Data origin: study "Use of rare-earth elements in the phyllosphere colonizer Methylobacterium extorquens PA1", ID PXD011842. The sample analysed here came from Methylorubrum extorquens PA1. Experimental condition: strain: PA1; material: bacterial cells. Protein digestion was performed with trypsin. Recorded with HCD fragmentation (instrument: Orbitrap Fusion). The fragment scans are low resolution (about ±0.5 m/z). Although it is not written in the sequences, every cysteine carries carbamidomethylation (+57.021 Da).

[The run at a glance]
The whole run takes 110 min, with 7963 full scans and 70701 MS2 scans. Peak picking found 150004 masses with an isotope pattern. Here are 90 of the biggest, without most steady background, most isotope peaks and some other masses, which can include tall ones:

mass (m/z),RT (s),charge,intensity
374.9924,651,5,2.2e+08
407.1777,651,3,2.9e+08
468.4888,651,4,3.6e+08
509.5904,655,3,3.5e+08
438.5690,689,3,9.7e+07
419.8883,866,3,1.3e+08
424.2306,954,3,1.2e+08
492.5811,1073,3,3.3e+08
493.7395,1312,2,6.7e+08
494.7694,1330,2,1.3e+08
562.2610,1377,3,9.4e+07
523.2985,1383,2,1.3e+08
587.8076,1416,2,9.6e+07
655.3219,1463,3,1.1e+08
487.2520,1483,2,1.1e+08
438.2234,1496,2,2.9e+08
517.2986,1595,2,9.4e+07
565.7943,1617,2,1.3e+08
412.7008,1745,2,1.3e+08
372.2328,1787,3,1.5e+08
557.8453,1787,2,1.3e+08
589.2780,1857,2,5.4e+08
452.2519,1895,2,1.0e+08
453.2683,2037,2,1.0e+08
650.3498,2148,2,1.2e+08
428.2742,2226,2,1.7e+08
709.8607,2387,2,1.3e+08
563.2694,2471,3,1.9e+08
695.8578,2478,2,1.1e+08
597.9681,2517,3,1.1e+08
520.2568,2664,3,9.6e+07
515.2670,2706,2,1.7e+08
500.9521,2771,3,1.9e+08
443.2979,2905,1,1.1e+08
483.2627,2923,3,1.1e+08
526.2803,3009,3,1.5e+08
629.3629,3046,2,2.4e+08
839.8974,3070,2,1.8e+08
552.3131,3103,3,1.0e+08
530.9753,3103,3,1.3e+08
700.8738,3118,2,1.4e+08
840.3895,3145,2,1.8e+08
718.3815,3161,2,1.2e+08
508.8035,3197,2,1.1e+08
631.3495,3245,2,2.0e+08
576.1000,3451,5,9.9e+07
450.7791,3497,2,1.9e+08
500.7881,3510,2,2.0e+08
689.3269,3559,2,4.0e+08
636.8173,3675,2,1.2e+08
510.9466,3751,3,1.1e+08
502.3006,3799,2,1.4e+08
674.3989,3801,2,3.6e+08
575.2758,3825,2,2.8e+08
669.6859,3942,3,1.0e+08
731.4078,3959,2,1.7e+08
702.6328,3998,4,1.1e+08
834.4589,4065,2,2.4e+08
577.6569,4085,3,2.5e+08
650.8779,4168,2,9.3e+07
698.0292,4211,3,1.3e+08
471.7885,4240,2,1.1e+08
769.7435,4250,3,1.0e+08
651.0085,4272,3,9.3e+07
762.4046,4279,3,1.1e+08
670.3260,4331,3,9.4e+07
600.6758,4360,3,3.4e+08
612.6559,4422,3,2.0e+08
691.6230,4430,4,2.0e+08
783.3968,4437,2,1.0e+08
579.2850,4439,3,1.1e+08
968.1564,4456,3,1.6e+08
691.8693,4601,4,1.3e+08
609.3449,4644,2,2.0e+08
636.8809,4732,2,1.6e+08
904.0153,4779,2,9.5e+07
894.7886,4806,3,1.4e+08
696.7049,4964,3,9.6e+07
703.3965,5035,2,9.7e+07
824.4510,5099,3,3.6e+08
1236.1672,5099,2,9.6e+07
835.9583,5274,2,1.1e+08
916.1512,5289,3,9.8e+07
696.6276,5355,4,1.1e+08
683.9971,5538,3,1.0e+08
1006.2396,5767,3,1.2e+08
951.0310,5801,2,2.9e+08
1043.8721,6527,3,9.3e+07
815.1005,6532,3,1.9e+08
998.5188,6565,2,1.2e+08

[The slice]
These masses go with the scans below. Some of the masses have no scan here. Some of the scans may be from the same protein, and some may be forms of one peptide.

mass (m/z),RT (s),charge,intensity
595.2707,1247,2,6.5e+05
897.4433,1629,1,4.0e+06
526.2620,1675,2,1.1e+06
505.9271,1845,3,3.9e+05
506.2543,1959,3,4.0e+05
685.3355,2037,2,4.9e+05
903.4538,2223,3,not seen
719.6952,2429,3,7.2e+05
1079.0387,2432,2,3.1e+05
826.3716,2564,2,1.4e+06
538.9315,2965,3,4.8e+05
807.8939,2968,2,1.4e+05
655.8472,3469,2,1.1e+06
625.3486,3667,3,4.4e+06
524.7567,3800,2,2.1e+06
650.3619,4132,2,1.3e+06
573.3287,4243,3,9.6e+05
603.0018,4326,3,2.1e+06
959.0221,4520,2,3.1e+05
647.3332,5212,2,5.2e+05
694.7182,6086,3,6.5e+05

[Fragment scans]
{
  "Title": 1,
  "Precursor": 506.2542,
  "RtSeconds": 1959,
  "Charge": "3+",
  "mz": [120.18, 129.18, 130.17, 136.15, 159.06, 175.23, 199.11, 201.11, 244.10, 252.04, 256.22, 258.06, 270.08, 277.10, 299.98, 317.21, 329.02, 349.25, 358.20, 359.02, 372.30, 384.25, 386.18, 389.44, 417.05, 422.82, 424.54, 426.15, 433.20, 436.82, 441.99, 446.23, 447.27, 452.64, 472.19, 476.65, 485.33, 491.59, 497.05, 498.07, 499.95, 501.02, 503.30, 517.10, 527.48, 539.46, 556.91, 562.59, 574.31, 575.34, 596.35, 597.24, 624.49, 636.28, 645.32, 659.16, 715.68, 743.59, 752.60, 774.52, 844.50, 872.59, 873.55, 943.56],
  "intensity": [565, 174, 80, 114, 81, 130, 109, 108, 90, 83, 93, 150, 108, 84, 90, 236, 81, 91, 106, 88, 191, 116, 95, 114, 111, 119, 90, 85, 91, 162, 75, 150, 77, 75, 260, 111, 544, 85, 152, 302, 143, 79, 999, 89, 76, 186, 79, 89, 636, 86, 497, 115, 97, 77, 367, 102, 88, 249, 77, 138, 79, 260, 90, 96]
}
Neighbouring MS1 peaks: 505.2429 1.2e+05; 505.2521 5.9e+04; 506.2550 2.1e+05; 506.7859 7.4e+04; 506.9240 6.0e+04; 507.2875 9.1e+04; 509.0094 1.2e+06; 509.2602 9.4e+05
Fragment ions:
mz,ion
120.18,immonium F
175.23,y1
256.22,b2
317.21,y3
372.30,b7++
436.82,b8++
446.23,y4
472.19,b9++
485.33,y5-H2O
503.30,y5
527.48,b11-H2O++
574.31,y6
575.34,y6 13C
596.35,b6
597.24,b6 13C
636.28,b13++
645.32,y7
774.52,y8
844.50,a8
872.59,b8
873.55,b8 13C
943.56,b9
Peptide call: VRAPN[+0.9840]GFEAAGEAAR (90%)
Protein: YicC family protein (KEC54_11470, A0AAX3WPE8, Methylorubrum extorquens)

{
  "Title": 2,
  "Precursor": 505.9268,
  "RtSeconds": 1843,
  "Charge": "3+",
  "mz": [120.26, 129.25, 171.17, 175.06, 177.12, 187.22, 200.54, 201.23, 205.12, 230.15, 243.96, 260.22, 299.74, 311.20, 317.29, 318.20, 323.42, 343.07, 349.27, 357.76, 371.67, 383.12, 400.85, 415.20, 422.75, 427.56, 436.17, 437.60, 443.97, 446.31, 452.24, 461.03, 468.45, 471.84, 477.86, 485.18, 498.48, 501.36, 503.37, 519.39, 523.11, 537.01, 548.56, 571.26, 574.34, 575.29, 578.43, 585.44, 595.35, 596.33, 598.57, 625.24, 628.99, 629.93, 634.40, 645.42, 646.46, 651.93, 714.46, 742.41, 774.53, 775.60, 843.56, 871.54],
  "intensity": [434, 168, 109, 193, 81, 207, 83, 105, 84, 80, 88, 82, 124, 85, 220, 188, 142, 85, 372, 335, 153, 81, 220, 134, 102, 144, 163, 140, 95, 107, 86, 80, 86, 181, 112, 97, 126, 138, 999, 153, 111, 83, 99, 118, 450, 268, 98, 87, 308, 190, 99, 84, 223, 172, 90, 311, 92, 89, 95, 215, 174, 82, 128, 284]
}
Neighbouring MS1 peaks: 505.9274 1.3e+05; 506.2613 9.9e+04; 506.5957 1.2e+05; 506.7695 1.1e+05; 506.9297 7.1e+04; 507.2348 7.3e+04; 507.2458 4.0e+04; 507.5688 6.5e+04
Against scan 1, this peptide measures about 0.98 Da lighter. Recurring here: scan 1's b9++, y1, y3, y4, y5, y6, y7 and y8.
Fragment ions:
mz,ion
120.26,immonium F
175.06,y1
317.29,y3
323.42,y7++
446.31,y4
471.84,b9++
503.37,y5
574.34,y6
578.43,b6-NH3
595.35,y12++ or b6
645.42,y7
646.46,y7 13C
742.41,b7
774.53,y8
775.60,y8 13C
871.54,b8
Peptide call: VRAPNGFEAAGEAAR (99%)
Protein: YicC family protein (KEC54_11470, A0AAX3WPE8, Methylorubrum extorquens)

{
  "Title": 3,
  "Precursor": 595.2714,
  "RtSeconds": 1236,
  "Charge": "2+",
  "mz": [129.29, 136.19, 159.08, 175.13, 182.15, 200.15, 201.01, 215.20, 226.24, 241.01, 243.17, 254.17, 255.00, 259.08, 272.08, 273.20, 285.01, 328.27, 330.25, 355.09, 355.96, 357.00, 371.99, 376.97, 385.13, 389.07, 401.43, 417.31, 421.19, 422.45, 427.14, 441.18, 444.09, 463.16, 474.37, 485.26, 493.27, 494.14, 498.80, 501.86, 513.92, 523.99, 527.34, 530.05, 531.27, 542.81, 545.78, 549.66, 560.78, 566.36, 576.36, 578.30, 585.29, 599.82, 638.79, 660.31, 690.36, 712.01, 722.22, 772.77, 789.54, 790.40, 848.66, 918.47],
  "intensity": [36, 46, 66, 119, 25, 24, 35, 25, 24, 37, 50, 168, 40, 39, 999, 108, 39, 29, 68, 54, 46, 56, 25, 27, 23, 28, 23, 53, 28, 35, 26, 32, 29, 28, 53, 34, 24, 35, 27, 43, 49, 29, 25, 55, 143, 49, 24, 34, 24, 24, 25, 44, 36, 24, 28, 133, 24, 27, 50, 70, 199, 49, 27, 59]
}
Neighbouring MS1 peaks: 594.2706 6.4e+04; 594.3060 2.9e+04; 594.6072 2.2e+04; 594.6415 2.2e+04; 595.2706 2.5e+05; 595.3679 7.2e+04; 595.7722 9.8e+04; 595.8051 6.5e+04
Fragment ions:
mz,ion
159.08,b2
175.13,y1
254.17,b3-H2O or y2-H2O
272.08,y2 or b3
474.37,y4
531.27,y5
660.31,y6
789.54,y7
790.40,y7 13C
Peptide call: ASLEEEGSDPR (99%)
Protein: DUF6894 domain-containing protein (TK0001_5283, A0A2N9AX14, Methylorubrum extorquens)

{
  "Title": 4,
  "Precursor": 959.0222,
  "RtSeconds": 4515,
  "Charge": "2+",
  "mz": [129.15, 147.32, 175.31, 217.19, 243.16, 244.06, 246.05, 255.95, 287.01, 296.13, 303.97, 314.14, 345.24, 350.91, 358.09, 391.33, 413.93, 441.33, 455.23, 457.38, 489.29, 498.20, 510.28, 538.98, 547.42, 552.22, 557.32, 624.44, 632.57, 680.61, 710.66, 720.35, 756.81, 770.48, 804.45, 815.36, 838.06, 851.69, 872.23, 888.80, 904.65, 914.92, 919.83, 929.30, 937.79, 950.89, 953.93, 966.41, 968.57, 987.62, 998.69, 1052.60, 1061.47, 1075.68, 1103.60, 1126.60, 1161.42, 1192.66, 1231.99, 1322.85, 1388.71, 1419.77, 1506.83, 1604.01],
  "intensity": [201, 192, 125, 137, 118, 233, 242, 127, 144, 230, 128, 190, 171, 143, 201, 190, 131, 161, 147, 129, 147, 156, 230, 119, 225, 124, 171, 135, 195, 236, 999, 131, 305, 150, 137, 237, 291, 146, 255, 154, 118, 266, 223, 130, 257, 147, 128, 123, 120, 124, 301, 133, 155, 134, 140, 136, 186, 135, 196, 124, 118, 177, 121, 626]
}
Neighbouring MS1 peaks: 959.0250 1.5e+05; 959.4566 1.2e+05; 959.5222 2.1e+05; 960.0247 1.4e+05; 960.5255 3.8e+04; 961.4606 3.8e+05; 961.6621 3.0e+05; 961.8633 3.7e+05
Fragment ions:
mz,ion
175.31,y1
243.16,b2
246.05,y2
314.14,b3
498.20,b5
547.42,y4
710.66,y12++
838.06,y15++
872.23,b16++
998.69,y8
1126.60,y9
1322.85,y11
1419.77,y12
1506.83,y13
1604.01,y14
Peptide call: [+43.0058]-AKAPSPPVQPIQIWDAR (65%) or AK[+43.0058]APSPPVQPIQIWDAR (20%)
The fragments leave the site open.
Protein: Collagen-like protein (TK0001_5335, A0A2N9AX65, Methylorubrum extorquens)

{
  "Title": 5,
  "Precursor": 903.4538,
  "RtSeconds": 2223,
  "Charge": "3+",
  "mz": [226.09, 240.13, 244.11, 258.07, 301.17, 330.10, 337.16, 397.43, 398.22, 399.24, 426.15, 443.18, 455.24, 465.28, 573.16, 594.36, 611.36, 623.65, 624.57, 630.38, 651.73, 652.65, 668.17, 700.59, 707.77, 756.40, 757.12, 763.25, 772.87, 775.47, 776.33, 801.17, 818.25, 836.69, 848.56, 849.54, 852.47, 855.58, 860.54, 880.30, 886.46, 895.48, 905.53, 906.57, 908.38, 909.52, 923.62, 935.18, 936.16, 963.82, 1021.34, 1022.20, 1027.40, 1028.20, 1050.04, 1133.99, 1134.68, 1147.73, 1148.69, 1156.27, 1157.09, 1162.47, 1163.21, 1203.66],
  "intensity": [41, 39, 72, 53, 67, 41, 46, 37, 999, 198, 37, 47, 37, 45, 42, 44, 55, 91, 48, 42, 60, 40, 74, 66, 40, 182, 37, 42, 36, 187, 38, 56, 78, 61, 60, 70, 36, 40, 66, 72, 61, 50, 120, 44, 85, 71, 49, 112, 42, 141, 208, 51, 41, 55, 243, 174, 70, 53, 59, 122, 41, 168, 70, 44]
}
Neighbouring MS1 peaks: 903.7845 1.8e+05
Fragment ions:
mz,ion
226.09,y2-H2O
240.13,b3-H2O
244.11,y2
258.07,b3
301.17,y3
398.22,y4
399.24,y4 13C
426.15,b5-NH3
443.18,b5
611.36,b7
623.65,y14++
668.17,b8
756.40,y26+++
775.47,y27+++
852.47,y9
905.53,y10-H2O
906.57,y10-H2O 13C
908.38,y21++
923.62,y10
963.82,y22-H2O++ or y22-NH3++
1021.34,y23++
1133.99,y26++
1148.69,y13
1156.27,b27++
1162.47,y27++
Peptide call: AGEQGPAGPQGSAGLQGPPGAAGPKGDPGPK (99%)
Protein: Collagen-like protein (TK0001_5335, A0A2N9AX65, Methylorubrum extorquens)

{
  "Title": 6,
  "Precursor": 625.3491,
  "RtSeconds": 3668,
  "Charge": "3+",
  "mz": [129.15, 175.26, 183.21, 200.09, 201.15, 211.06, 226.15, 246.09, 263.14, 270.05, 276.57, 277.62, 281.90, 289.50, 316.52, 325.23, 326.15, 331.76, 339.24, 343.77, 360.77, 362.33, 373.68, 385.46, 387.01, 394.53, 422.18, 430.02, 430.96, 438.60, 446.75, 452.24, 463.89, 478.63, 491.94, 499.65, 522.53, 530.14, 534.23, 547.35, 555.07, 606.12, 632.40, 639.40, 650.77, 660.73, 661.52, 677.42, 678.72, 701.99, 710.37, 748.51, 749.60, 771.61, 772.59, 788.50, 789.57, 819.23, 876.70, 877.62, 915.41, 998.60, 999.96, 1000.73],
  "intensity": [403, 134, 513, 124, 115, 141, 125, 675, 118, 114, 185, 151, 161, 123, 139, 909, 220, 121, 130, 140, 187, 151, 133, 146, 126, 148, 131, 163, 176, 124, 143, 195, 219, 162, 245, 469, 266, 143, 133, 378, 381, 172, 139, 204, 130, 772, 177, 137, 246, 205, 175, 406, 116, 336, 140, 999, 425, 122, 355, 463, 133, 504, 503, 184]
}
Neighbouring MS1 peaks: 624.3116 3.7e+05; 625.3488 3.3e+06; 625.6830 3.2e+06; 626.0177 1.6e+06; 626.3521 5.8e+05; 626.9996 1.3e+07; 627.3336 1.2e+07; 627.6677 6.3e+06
Fragment ions:
mz,ion
175.26,y1
183.21,b2-NH3
200.09,b2
246.09,y2
325.23,b7++
430.02,b9-H2O++
499.65,y8++
547.35,y4
632.40,b7-NH3
710.37,y12++
748.51,b8
749.60,b8 13C
788.50,y6
789.57,y6 13C
876.70,b9
998.60,y8
Peptide call: AKAPSPPVQPIQIWDAR (99%)
Protein: Collagen-like protein (TK0001_5335, A0A2N9AX65, Methylorubrum extorquens)

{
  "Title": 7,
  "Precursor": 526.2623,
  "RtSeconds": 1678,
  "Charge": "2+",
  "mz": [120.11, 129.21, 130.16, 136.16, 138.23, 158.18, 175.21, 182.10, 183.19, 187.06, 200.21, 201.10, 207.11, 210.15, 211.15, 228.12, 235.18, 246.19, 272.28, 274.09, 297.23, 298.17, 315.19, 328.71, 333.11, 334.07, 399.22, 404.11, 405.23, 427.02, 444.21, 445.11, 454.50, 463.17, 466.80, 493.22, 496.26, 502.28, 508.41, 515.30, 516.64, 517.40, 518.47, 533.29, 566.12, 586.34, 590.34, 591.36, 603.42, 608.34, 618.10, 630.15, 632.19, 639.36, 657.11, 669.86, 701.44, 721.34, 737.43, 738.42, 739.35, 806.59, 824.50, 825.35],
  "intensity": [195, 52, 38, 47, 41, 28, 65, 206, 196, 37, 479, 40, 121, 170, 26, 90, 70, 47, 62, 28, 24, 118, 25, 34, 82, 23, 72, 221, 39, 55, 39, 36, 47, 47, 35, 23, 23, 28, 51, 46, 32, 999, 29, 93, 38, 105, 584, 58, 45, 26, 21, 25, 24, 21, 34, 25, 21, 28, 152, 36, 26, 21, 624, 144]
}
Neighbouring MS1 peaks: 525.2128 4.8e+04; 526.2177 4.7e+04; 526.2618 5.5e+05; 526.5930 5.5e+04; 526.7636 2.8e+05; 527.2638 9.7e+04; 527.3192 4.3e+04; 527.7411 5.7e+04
Fragment ions:
mz,ion
120.11,immonium F
158.18,y1-NH3
175.21,y1
200.21,a2
210.15,b2-H2O
228.12,b2
246.19,y2
297.23,b3-H2O
298.17,b3-NH3
333.11,y3
404.11,y4
405.23,y4 13C
444.21,b4-H2O
502.28,b5-NH3
515.30,y5-H2O
517.40,prec-H2O++
533.29,y5
590.34,y6
591.36,y6 13C
701.44,b7-H2O
737.43,y7
738.42,y7 13C
824.50,y8
825.35,y8 13C
Peptide call: QVSFGEASAR (99%)
Protein: Response regulator (mxbM, Q49121, Methylorubrum extorquens)

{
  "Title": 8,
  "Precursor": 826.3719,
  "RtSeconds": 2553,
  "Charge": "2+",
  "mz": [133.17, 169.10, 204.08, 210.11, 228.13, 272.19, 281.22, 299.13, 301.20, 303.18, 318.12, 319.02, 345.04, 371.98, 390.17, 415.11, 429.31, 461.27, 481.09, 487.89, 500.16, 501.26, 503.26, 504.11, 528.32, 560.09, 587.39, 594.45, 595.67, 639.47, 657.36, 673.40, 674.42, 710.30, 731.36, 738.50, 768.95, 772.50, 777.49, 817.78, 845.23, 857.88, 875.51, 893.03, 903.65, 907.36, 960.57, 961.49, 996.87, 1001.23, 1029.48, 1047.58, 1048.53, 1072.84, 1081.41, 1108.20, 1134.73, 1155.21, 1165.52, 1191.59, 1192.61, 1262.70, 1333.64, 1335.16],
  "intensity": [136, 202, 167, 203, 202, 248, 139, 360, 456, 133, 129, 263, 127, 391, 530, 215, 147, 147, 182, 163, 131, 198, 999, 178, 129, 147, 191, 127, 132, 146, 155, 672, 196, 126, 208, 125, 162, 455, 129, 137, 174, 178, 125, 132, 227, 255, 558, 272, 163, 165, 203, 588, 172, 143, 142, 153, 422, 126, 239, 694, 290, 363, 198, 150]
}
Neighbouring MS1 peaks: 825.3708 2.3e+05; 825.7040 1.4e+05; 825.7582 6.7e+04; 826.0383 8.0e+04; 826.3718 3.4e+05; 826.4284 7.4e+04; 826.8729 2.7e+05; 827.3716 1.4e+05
Fragment ions:
mz,ion
272.19,y2
301.20,b3-H2O
319.02,b3
390.17,b4
461.27,b5
481.09,y9++
500.16,b6-H2O
503.26,y4
504.11,y4 13C
587.39,b7-H2O or y12-H2O++
673.40,y6
674.42,y6 13C
731.36,b9-H2O
772.50,y7
903.65,y8
960.57,y9
1047.58,y10
1048.53,y10 13C
1134.73,y11
1191.59,y12
1192.61,y12 13C
1262.70,y13
1333.64,y14
Peptide call: ASCAAGSSGMVGICARP (99%)
Protein: Collagen-like protein (TK0001_5335, A0A2N9AX65, Methylorubrum extorquens)

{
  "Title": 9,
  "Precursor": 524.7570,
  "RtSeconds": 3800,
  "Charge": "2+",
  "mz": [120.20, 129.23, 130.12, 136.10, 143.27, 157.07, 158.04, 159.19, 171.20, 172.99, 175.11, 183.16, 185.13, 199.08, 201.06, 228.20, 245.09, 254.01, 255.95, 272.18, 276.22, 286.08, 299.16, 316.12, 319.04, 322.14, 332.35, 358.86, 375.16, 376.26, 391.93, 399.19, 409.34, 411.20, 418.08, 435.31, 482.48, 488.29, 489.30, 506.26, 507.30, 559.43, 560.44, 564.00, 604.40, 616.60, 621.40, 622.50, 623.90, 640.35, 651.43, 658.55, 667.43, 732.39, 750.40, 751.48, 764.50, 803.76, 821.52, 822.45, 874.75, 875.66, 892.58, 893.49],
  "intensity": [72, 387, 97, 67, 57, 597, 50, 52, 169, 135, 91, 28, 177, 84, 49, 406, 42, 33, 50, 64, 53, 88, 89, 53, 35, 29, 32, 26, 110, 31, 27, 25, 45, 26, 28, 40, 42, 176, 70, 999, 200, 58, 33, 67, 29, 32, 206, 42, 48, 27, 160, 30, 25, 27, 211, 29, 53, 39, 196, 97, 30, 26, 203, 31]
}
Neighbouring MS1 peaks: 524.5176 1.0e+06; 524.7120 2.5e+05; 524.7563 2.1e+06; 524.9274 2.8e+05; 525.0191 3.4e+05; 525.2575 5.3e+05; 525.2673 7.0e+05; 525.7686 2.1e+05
Fragment ions: no assignments
Peptide call: no peptide assigned

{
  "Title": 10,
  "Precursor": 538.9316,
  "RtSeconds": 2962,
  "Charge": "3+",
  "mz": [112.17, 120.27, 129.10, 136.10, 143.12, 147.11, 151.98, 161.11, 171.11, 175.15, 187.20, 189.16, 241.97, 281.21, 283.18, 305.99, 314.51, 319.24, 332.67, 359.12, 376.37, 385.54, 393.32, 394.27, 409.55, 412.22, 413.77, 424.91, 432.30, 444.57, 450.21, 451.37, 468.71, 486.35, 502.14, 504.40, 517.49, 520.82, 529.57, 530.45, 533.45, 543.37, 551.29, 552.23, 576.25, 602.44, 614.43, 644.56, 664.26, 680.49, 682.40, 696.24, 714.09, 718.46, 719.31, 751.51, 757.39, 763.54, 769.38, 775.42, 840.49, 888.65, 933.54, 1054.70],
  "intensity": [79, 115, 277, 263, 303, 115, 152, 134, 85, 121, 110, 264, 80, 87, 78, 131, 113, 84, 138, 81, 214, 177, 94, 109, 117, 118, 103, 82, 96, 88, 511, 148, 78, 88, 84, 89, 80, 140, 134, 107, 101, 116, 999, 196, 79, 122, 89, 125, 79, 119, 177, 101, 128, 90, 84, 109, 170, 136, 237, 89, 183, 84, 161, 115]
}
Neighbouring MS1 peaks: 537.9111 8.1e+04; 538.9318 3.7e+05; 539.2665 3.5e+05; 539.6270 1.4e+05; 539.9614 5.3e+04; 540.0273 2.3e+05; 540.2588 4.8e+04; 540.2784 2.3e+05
Fragment ions:
mz,ion
120.27,immonium F
161.11,a2
171.11,b2-H2O
175.15,y1
189.16,b2
281.21,b5++
385.54,y7++
393.32,y3
432.30,y4-H2O
450.21,y4
451.37,y4 13C
551.29,y5
552.23,y5 13C
664.26,y6-H2O
682.40,y6
714.09,y13++
757.39,y14++ or b7-H2O
769.38,y7
775.42,b7
840.49,y8
933.54,b9
1054.70,y10
Peptide call: TSEDKTIASMTGFAR (99%)
Protein: a variant or close relative of YicC family protein (KEC54_11470, A0AAX3WPE8, Methylorubrum extorquens)

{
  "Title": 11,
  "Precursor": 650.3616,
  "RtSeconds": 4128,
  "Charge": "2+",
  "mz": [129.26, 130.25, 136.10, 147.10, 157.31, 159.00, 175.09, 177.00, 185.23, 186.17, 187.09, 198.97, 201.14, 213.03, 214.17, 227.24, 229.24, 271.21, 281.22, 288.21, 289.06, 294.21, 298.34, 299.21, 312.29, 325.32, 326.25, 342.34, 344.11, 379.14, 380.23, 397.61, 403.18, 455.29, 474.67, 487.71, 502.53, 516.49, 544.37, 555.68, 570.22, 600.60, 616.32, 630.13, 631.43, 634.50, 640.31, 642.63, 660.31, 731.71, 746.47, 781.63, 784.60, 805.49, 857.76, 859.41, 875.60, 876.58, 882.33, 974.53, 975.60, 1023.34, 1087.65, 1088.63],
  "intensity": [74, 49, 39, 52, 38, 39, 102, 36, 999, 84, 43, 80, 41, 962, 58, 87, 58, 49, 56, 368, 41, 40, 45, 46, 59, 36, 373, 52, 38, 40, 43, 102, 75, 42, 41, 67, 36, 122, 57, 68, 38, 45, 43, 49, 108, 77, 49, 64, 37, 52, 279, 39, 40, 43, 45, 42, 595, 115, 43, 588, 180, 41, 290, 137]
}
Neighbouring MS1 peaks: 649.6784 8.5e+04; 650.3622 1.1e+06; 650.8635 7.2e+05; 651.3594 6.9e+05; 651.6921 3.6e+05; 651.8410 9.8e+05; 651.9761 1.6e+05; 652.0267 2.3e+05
Fragment ions:
mz,ion
175.09,y1
185.23,a2
213.03,b2
271.21,y2-NH3
288.21,y2
298.34,a3
326.25,b3
403.18,y3
516.49,y4
544.37,y9++
631.43,y5
746.47,y6
784.60,b7
875.60,y7
876.58,y7 13C
974.53,y8
975.60,y8 13C
1087.65,y9
1088.63,y9 13C
Peptide call: VLIVEDDIDIR (99%)
Protein: Response regulator (mxbM, Q49121, Methylorubrum extorquens)

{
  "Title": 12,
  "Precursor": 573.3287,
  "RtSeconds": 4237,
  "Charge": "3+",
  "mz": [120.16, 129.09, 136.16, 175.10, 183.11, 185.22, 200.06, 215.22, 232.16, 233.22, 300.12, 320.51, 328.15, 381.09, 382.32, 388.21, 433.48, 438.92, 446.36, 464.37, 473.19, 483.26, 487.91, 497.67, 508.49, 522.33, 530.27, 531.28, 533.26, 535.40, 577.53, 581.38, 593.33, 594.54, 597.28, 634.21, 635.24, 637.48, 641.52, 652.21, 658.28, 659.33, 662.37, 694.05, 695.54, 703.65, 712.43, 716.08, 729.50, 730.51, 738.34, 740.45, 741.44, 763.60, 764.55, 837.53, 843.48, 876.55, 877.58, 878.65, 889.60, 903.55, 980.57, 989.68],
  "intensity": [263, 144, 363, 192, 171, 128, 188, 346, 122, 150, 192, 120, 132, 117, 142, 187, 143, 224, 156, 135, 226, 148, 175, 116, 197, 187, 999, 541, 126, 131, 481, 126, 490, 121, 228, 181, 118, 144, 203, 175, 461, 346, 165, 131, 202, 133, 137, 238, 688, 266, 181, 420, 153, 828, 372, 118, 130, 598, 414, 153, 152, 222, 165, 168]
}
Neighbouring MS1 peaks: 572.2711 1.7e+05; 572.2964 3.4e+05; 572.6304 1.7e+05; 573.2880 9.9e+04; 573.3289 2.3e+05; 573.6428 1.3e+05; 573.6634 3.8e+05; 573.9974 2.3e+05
Fragment ions:
mz,ion
175.10,y1
232.16,y2
382.32,b8++
438.92,b9++
446.36,b5-H2O
464.37,b5
473.19,y5
530.27,y6
577.53,b6
634.21,b7
652.21,b14++
658.28,y7
712.43,y8-NH3
729.50,y8
730.51,y8 13C
763.60,b8 or b17-H2O++
876.55,b9
877.58,b9 13C
989.68,b10
Peptide call: AHLAAIGELLAQGGAIGR (99%)
Protein: YicC family protein (KEC54_11470, A0AAX3WPE8, Methylorubrum extorquens)

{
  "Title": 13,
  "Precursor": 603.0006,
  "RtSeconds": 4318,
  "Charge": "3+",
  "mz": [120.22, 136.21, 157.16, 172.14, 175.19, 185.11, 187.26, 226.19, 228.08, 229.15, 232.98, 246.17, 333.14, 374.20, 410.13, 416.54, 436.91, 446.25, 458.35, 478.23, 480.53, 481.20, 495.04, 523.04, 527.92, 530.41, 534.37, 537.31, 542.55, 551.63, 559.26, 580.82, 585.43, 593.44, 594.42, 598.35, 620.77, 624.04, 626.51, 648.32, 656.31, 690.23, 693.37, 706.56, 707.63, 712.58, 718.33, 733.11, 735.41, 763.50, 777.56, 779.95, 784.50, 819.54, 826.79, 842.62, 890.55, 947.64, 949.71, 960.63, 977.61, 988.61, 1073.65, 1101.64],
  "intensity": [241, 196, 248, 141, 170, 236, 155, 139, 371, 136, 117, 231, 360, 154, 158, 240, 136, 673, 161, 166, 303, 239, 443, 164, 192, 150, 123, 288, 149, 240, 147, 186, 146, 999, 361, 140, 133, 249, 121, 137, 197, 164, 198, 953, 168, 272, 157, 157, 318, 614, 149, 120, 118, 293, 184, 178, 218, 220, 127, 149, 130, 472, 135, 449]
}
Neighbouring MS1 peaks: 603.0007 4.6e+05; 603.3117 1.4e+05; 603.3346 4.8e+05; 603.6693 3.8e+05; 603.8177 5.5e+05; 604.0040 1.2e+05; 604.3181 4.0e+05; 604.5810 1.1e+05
Fragment ions:
mz,ion
120.22,immonium F
136.21,immonium Y
157.16,y1-H2O
175.19,y1
228.08,y2-H2O
246.17,y2
333.14,y3
446.25,y4
458.35,a4
495.04,b10++
523.04,y10++
542.55,b11-H2O++
551.63,b11++
593.44,y5
594.42,y5 13C
706.56,y6
707.63,y6 13C
763.50,b7
819.54,y7
890.55,y8
947.64,y9
988.61,b10
1101.64,b11
Peptide call: SLREGGYPGAILFLSAR (99%)
Protein: Response regulator (mxbM, Q49121, Methylorubrum extorquens)

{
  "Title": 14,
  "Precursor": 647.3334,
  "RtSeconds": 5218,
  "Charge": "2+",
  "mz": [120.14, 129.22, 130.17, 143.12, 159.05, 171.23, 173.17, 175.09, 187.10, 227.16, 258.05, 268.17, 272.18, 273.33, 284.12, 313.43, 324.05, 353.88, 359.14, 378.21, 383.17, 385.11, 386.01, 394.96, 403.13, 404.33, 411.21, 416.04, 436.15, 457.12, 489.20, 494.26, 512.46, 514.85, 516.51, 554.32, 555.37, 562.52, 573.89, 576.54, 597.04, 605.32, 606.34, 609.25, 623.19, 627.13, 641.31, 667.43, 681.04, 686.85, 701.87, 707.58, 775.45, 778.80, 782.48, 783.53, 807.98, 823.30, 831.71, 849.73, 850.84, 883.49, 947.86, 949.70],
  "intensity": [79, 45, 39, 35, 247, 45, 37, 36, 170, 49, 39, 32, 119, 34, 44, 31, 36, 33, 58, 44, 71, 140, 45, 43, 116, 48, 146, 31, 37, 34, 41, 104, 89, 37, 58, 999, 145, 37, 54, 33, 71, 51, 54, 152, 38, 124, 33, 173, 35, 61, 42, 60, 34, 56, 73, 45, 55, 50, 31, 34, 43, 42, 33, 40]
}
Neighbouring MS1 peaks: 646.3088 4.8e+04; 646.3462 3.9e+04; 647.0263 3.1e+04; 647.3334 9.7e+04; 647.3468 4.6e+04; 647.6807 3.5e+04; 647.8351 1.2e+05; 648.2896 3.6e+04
Fragment ions:
mz,ion
159.05,immonium W
175.09,y1
272.18,y2
411.21,b3
494.26,b4-H2O
512.46,b4
554.32,y5
555.37,y5 13C
609.25,b5-H2O
667.43,y6
782.48,y7
783.53,y7 13C
883.49,y8
Peptide call: [-17.0265]-QIWTDIPGQPR (99%)
Protein: MxaK protein (KEC54_23230, A0AAX3WD37, Methylorubrum extorquens)

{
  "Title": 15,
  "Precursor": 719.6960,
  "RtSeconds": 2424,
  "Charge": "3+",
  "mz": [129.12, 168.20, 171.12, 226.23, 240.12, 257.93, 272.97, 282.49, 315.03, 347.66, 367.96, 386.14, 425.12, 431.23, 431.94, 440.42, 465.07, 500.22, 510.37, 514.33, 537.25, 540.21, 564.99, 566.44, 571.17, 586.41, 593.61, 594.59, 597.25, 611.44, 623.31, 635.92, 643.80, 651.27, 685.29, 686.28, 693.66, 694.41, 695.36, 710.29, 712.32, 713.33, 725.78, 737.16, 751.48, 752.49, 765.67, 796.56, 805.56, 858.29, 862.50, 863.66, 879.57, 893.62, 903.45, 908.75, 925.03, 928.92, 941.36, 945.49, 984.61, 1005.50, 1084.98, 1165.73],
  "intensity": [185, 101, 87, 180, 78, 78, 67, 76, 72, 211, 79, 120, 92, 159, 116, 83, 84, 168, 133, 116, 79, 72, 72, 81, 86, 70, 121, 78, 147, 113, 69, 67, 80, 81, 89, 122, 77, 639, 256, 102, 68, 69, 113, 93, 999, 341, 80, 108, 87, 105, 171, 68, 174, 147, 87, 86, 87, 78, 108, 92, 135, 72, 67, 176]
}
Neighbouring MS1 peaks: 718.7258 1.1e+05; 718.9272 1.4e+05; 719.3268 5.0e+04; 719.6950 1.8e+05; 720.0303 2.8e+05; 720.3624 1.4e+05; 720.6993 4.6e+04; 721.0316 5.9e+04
Fragment ions:
mz,ion
129.12,b2
226.23,y2-H2O
240.12,b3-H2O
386.14,b4
440.42,y10++
500.22,y6
510.37,b12-H2O++
540.21,b6
597.25,y7
611.44,b7
651.27,b8-NH3
694.41,y8
695.36,y8 13C
751.48,y9
752.49,y9 13C
858.29,y20++ or b20++
862.50,y10-NH3
863.66,y10-NH3 13C
879.57,y10
893.62,b21++ or b10
928.92,b22++
1165.73,b14
Peptide call: AGEQGPAGPQGSAGLQGPPGAAGPK (99%)
Protein: Collagen-like protein (TK0001_5335, A0A2N9AX65, Methylorubrum extorquens)

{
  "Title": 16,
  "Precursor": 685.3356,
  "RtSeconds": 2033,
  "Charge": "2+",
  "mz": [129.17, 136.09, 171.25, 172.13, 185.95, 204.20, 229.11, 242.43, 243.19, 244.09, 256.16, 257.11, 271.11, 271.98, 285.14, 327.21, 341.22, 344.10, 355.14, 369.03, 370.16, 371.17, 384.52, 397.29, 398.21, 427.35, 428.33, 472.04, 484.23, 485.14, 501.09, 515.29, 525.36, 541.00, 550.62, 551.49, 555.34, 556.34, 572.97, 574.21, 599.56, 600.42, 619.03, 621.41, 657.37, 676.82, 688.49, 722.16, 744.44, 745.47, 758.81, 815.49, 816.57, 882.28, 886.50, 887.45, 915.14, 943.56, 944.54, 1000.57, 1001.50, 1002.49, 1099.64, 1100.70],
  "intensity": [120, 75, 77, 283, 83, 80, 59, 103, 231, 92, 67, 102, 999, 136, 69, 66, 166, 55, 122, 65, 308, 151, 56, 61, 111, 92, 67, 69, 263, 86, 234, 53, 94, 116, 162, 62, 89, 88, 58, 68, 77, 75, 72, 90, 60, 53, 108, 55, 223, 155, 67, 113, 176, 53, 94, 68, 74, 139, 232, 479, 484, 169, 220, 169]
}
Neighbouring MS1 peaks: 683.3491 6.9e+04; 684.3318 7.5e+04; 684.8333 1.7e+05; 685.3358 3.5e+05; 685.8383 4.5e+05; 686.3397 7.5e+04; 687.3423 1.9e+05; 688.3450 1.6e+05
Fragment ions:
mz,ion
129.17,y1-H2O
172.13,b2
204.20,y2
243.19,a3
271.11,b3
341.22,y3
370.16,b4
398.21,y4
427.35,b5
484.23,b6
485.14,b6 13C
501.09,y12++
550.62,y13++
555.34,b7
744.44,y8
815.49,y9
886.50,y10
887.45,y10 13C
943.56,y11
944.54,a12
1000.57,y12
1001.50,a13
1099.64,y13
1100.70,y13 13C
Peptide call: [+43.0058]-GAVVGGAAGSMAGHGK (90%)
Protein: DUF6894 domain-containing protein (TK0001_5283, A0A2N9AX14, Methylorubrum extorquens)

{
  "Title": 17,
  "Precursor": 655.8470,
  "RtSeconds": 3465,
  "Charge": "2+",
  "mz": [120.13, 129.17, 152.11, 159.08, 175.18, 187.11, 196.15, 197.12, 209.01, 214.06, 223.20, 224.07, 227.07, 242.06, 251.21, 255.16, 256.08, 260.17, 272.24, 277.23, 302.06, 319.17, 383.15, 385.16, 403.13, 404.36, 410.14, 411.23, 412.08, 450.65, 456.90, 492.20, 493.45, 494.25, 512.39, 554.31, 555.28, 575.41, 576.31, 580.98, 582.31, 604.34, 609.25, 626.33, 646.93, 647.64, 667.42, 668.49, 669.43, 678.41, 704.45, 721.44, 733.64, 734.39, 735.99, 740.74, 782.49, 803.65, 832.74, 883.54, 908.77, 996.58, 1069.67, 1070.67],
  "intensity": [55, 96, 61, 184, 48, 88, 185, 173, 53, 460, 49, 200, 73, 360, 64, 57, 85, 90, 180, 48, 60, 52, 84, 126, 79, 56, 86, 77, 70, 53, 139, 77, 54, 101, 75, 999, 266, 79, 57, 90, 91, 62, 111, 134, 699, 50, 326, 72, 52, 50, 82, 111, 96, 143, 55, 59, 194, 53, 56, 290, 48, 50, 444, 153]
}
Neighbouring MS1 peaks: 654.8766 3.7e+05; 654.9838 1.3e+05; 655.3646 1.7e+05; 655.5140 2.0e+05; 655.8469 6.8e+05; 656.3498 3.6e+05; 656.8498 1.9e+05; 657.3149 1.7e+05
Compared with scan 14, the neutral mass is about 17.03 Da heavier. The peaks in common include that scan's y1, y2, y5, y6, y7 and y8.
Fragment ions:
mz,ion
159.08,immonium W
175.18,y1
214.06,a2
224.07,b2-H2O
242.06,b2
255.16,y2-NH3
272.24,y2
410.14,b3-H2O
512.39,b4-NH3
554.31,y5
555.28,y5 13C
626.33,b5-H2O
646.93,prec-H2O++
667.42,y6
668.49,y6 13C
782.49,y7
883.54,y8
1069.67,y9
1070.67,y9 13C
Peptide call: QIWTDIPGQPR (99%)
Protein: MxaK protein (KEC54_23230, A0AAX3WD37, Methylorubrum extorquens)

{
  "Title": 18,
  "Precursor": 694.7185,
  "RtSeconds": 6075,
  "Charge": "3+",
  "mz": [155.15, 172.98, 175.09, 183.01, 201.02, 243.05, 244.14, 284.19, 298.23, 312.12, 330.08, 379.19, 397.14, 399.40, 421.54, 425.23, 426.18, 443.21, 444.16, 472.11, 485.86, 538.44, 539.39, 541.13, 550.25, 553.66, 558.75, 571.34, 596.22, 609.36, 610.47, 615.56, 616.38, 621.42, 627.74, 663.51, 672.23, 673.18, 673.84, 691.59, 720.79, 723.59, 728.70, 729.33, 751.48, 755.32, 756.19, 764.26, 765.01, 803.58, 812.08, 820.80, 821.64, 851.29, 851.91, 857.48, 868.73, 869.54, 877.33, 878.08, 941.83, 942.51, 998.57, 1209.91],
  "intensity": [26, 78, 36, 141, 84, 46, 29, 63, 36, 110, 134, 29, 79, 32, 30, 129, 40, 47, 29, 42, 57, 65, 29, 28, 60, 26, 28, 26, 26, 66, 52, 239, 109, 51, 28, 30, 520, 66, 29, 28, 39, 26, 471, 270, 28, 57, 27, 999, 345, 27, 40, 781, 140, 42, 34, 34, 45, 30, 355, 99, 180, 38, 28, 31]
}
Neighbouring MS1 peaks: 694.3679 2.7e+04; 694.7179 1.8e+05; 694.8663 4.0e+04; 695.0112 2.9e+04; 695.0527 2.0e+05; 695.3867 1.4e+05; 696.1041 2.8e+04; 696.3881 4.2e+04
Fragment ions:
mz,ion
175.09,y1
183.01,b2-H2O
201.02,b2
312.12,b3-H2O
330.08,b3
425.23,b4-H2O
426.18,b4-H2O 13C
443.21,b4
609.36,b6-H2O
615.56,y10++
621.42,b11++
672.23,y11++
728.70,y12++
764.26,y13++
820.80,y14++
877.33,y15++
941.83,y16++
Peptide call: EAELLALLMQEVNRPISR (99%)
Protein: Response regulator (mxbM, Q49121, Methylorubrum extorquens)

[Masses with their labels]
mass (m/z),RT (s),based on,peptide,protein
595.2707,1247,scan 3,ASLEEEGSDPR,DUF6894 domain-containing protein (A0A2N9AX14)
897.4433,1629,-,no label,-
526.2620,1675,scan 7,QVSFGEASAR,mxbM
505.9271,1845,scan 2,VRAPNGFEAAGEAAR,YicC family protein (A0AAX3WPE8)
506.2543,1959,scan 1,VRAPN[+0.9840]GFEAAGEAAR,YicC family protein (A0AAX3WPE8)
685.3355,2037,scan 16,[+43.0058]-GAVVGGAAGSMAGHGK,DUF6894 domain-containing protein (A0A2N9AX14)
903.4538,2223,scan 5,AGEQGPAGPQGSAGLQGPPGAAGPKGDPGPK,Collagen-like protein (A0A2N9AX65)
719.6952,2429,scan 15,AGEQGPAGPQGSAGLQGPPGAAGPK,Collagen-like protein (A0A2N9AX65)
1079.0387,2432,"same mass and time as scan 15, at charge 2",AGEQGPAGPQGSAGLQGPPGAAGPK,Collagen-like protein (A0A2N9AX65)
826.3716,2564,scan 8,ASCAAGSSGMVGICARP,Collagen-like protein (A0A2N9AX65)
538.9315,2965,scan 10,TSEDKTIASMTGFAR,a variant or close relative of YicC family protein (A0AAX3WPE8)
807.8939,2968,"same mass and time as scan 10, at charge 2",TSEDKTIASMTGFAR,a variant or close relative of YicC family protein (A0AAX3WPE8)
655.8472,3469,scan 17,QIWTDIPGQPR,MxaK protein (A0AAX3WD37)
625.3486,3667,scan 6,AKAPSPPVQPIQIWDAR,Collagen-like protein (A0A2N9AX65)
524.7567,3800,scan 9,no label,-
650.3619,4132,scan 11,VLIVEDDIDIR,mxbM
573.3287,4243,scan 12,AHLAAIGELLAQGGAIGR,YicC family protein (A0AAX3WPE8)
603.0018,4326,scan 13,SLREGGYPGAILFLSAR,mxbM
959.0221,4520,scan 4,[+43.0058]-AKAPSPPVQPIQIWDAR (site uncertain),Collagen-like protein (A0A2N9AX65)
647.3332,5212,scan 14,[-17.0265]-QIWTDIPGQPR,MxaK protein (A0AAX3WD37)
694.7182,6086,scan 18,EAELLALLMQEVNRPISR,mxbM

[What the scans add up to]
- Scans 1, 2, 10 and 12: 3 peptides of YicC family protein (KEC54_11470, A0AAX3WPE8, Methylorubrum extorquens) or of its close relatives.
- Scans 3 and 16: 2 peptides of DUF6894 domain-containing protein (TK0001_5283, A0A2N9AX14, Methylorubrum extorquens). These scans cover residues 30-45 and 121-131 of its 171 residues.
- Scans 4, 5, 6, 8 and 15: 4 peptides of Collagen-like protein (TK0001_5335, A0A2N9AX65, Methylorubrum extorquens). These scans cover residues 52-68, 141-171 and 281-297 of its 297 residues.
- Scans 7, 11, 13 and 18: 4 peptides of Response regulator (mxbM, Q49121, Methylorubrum extorquens). These scans cover residues 5-15, 67-83, 144-153 and 158-175 of its 235 residues.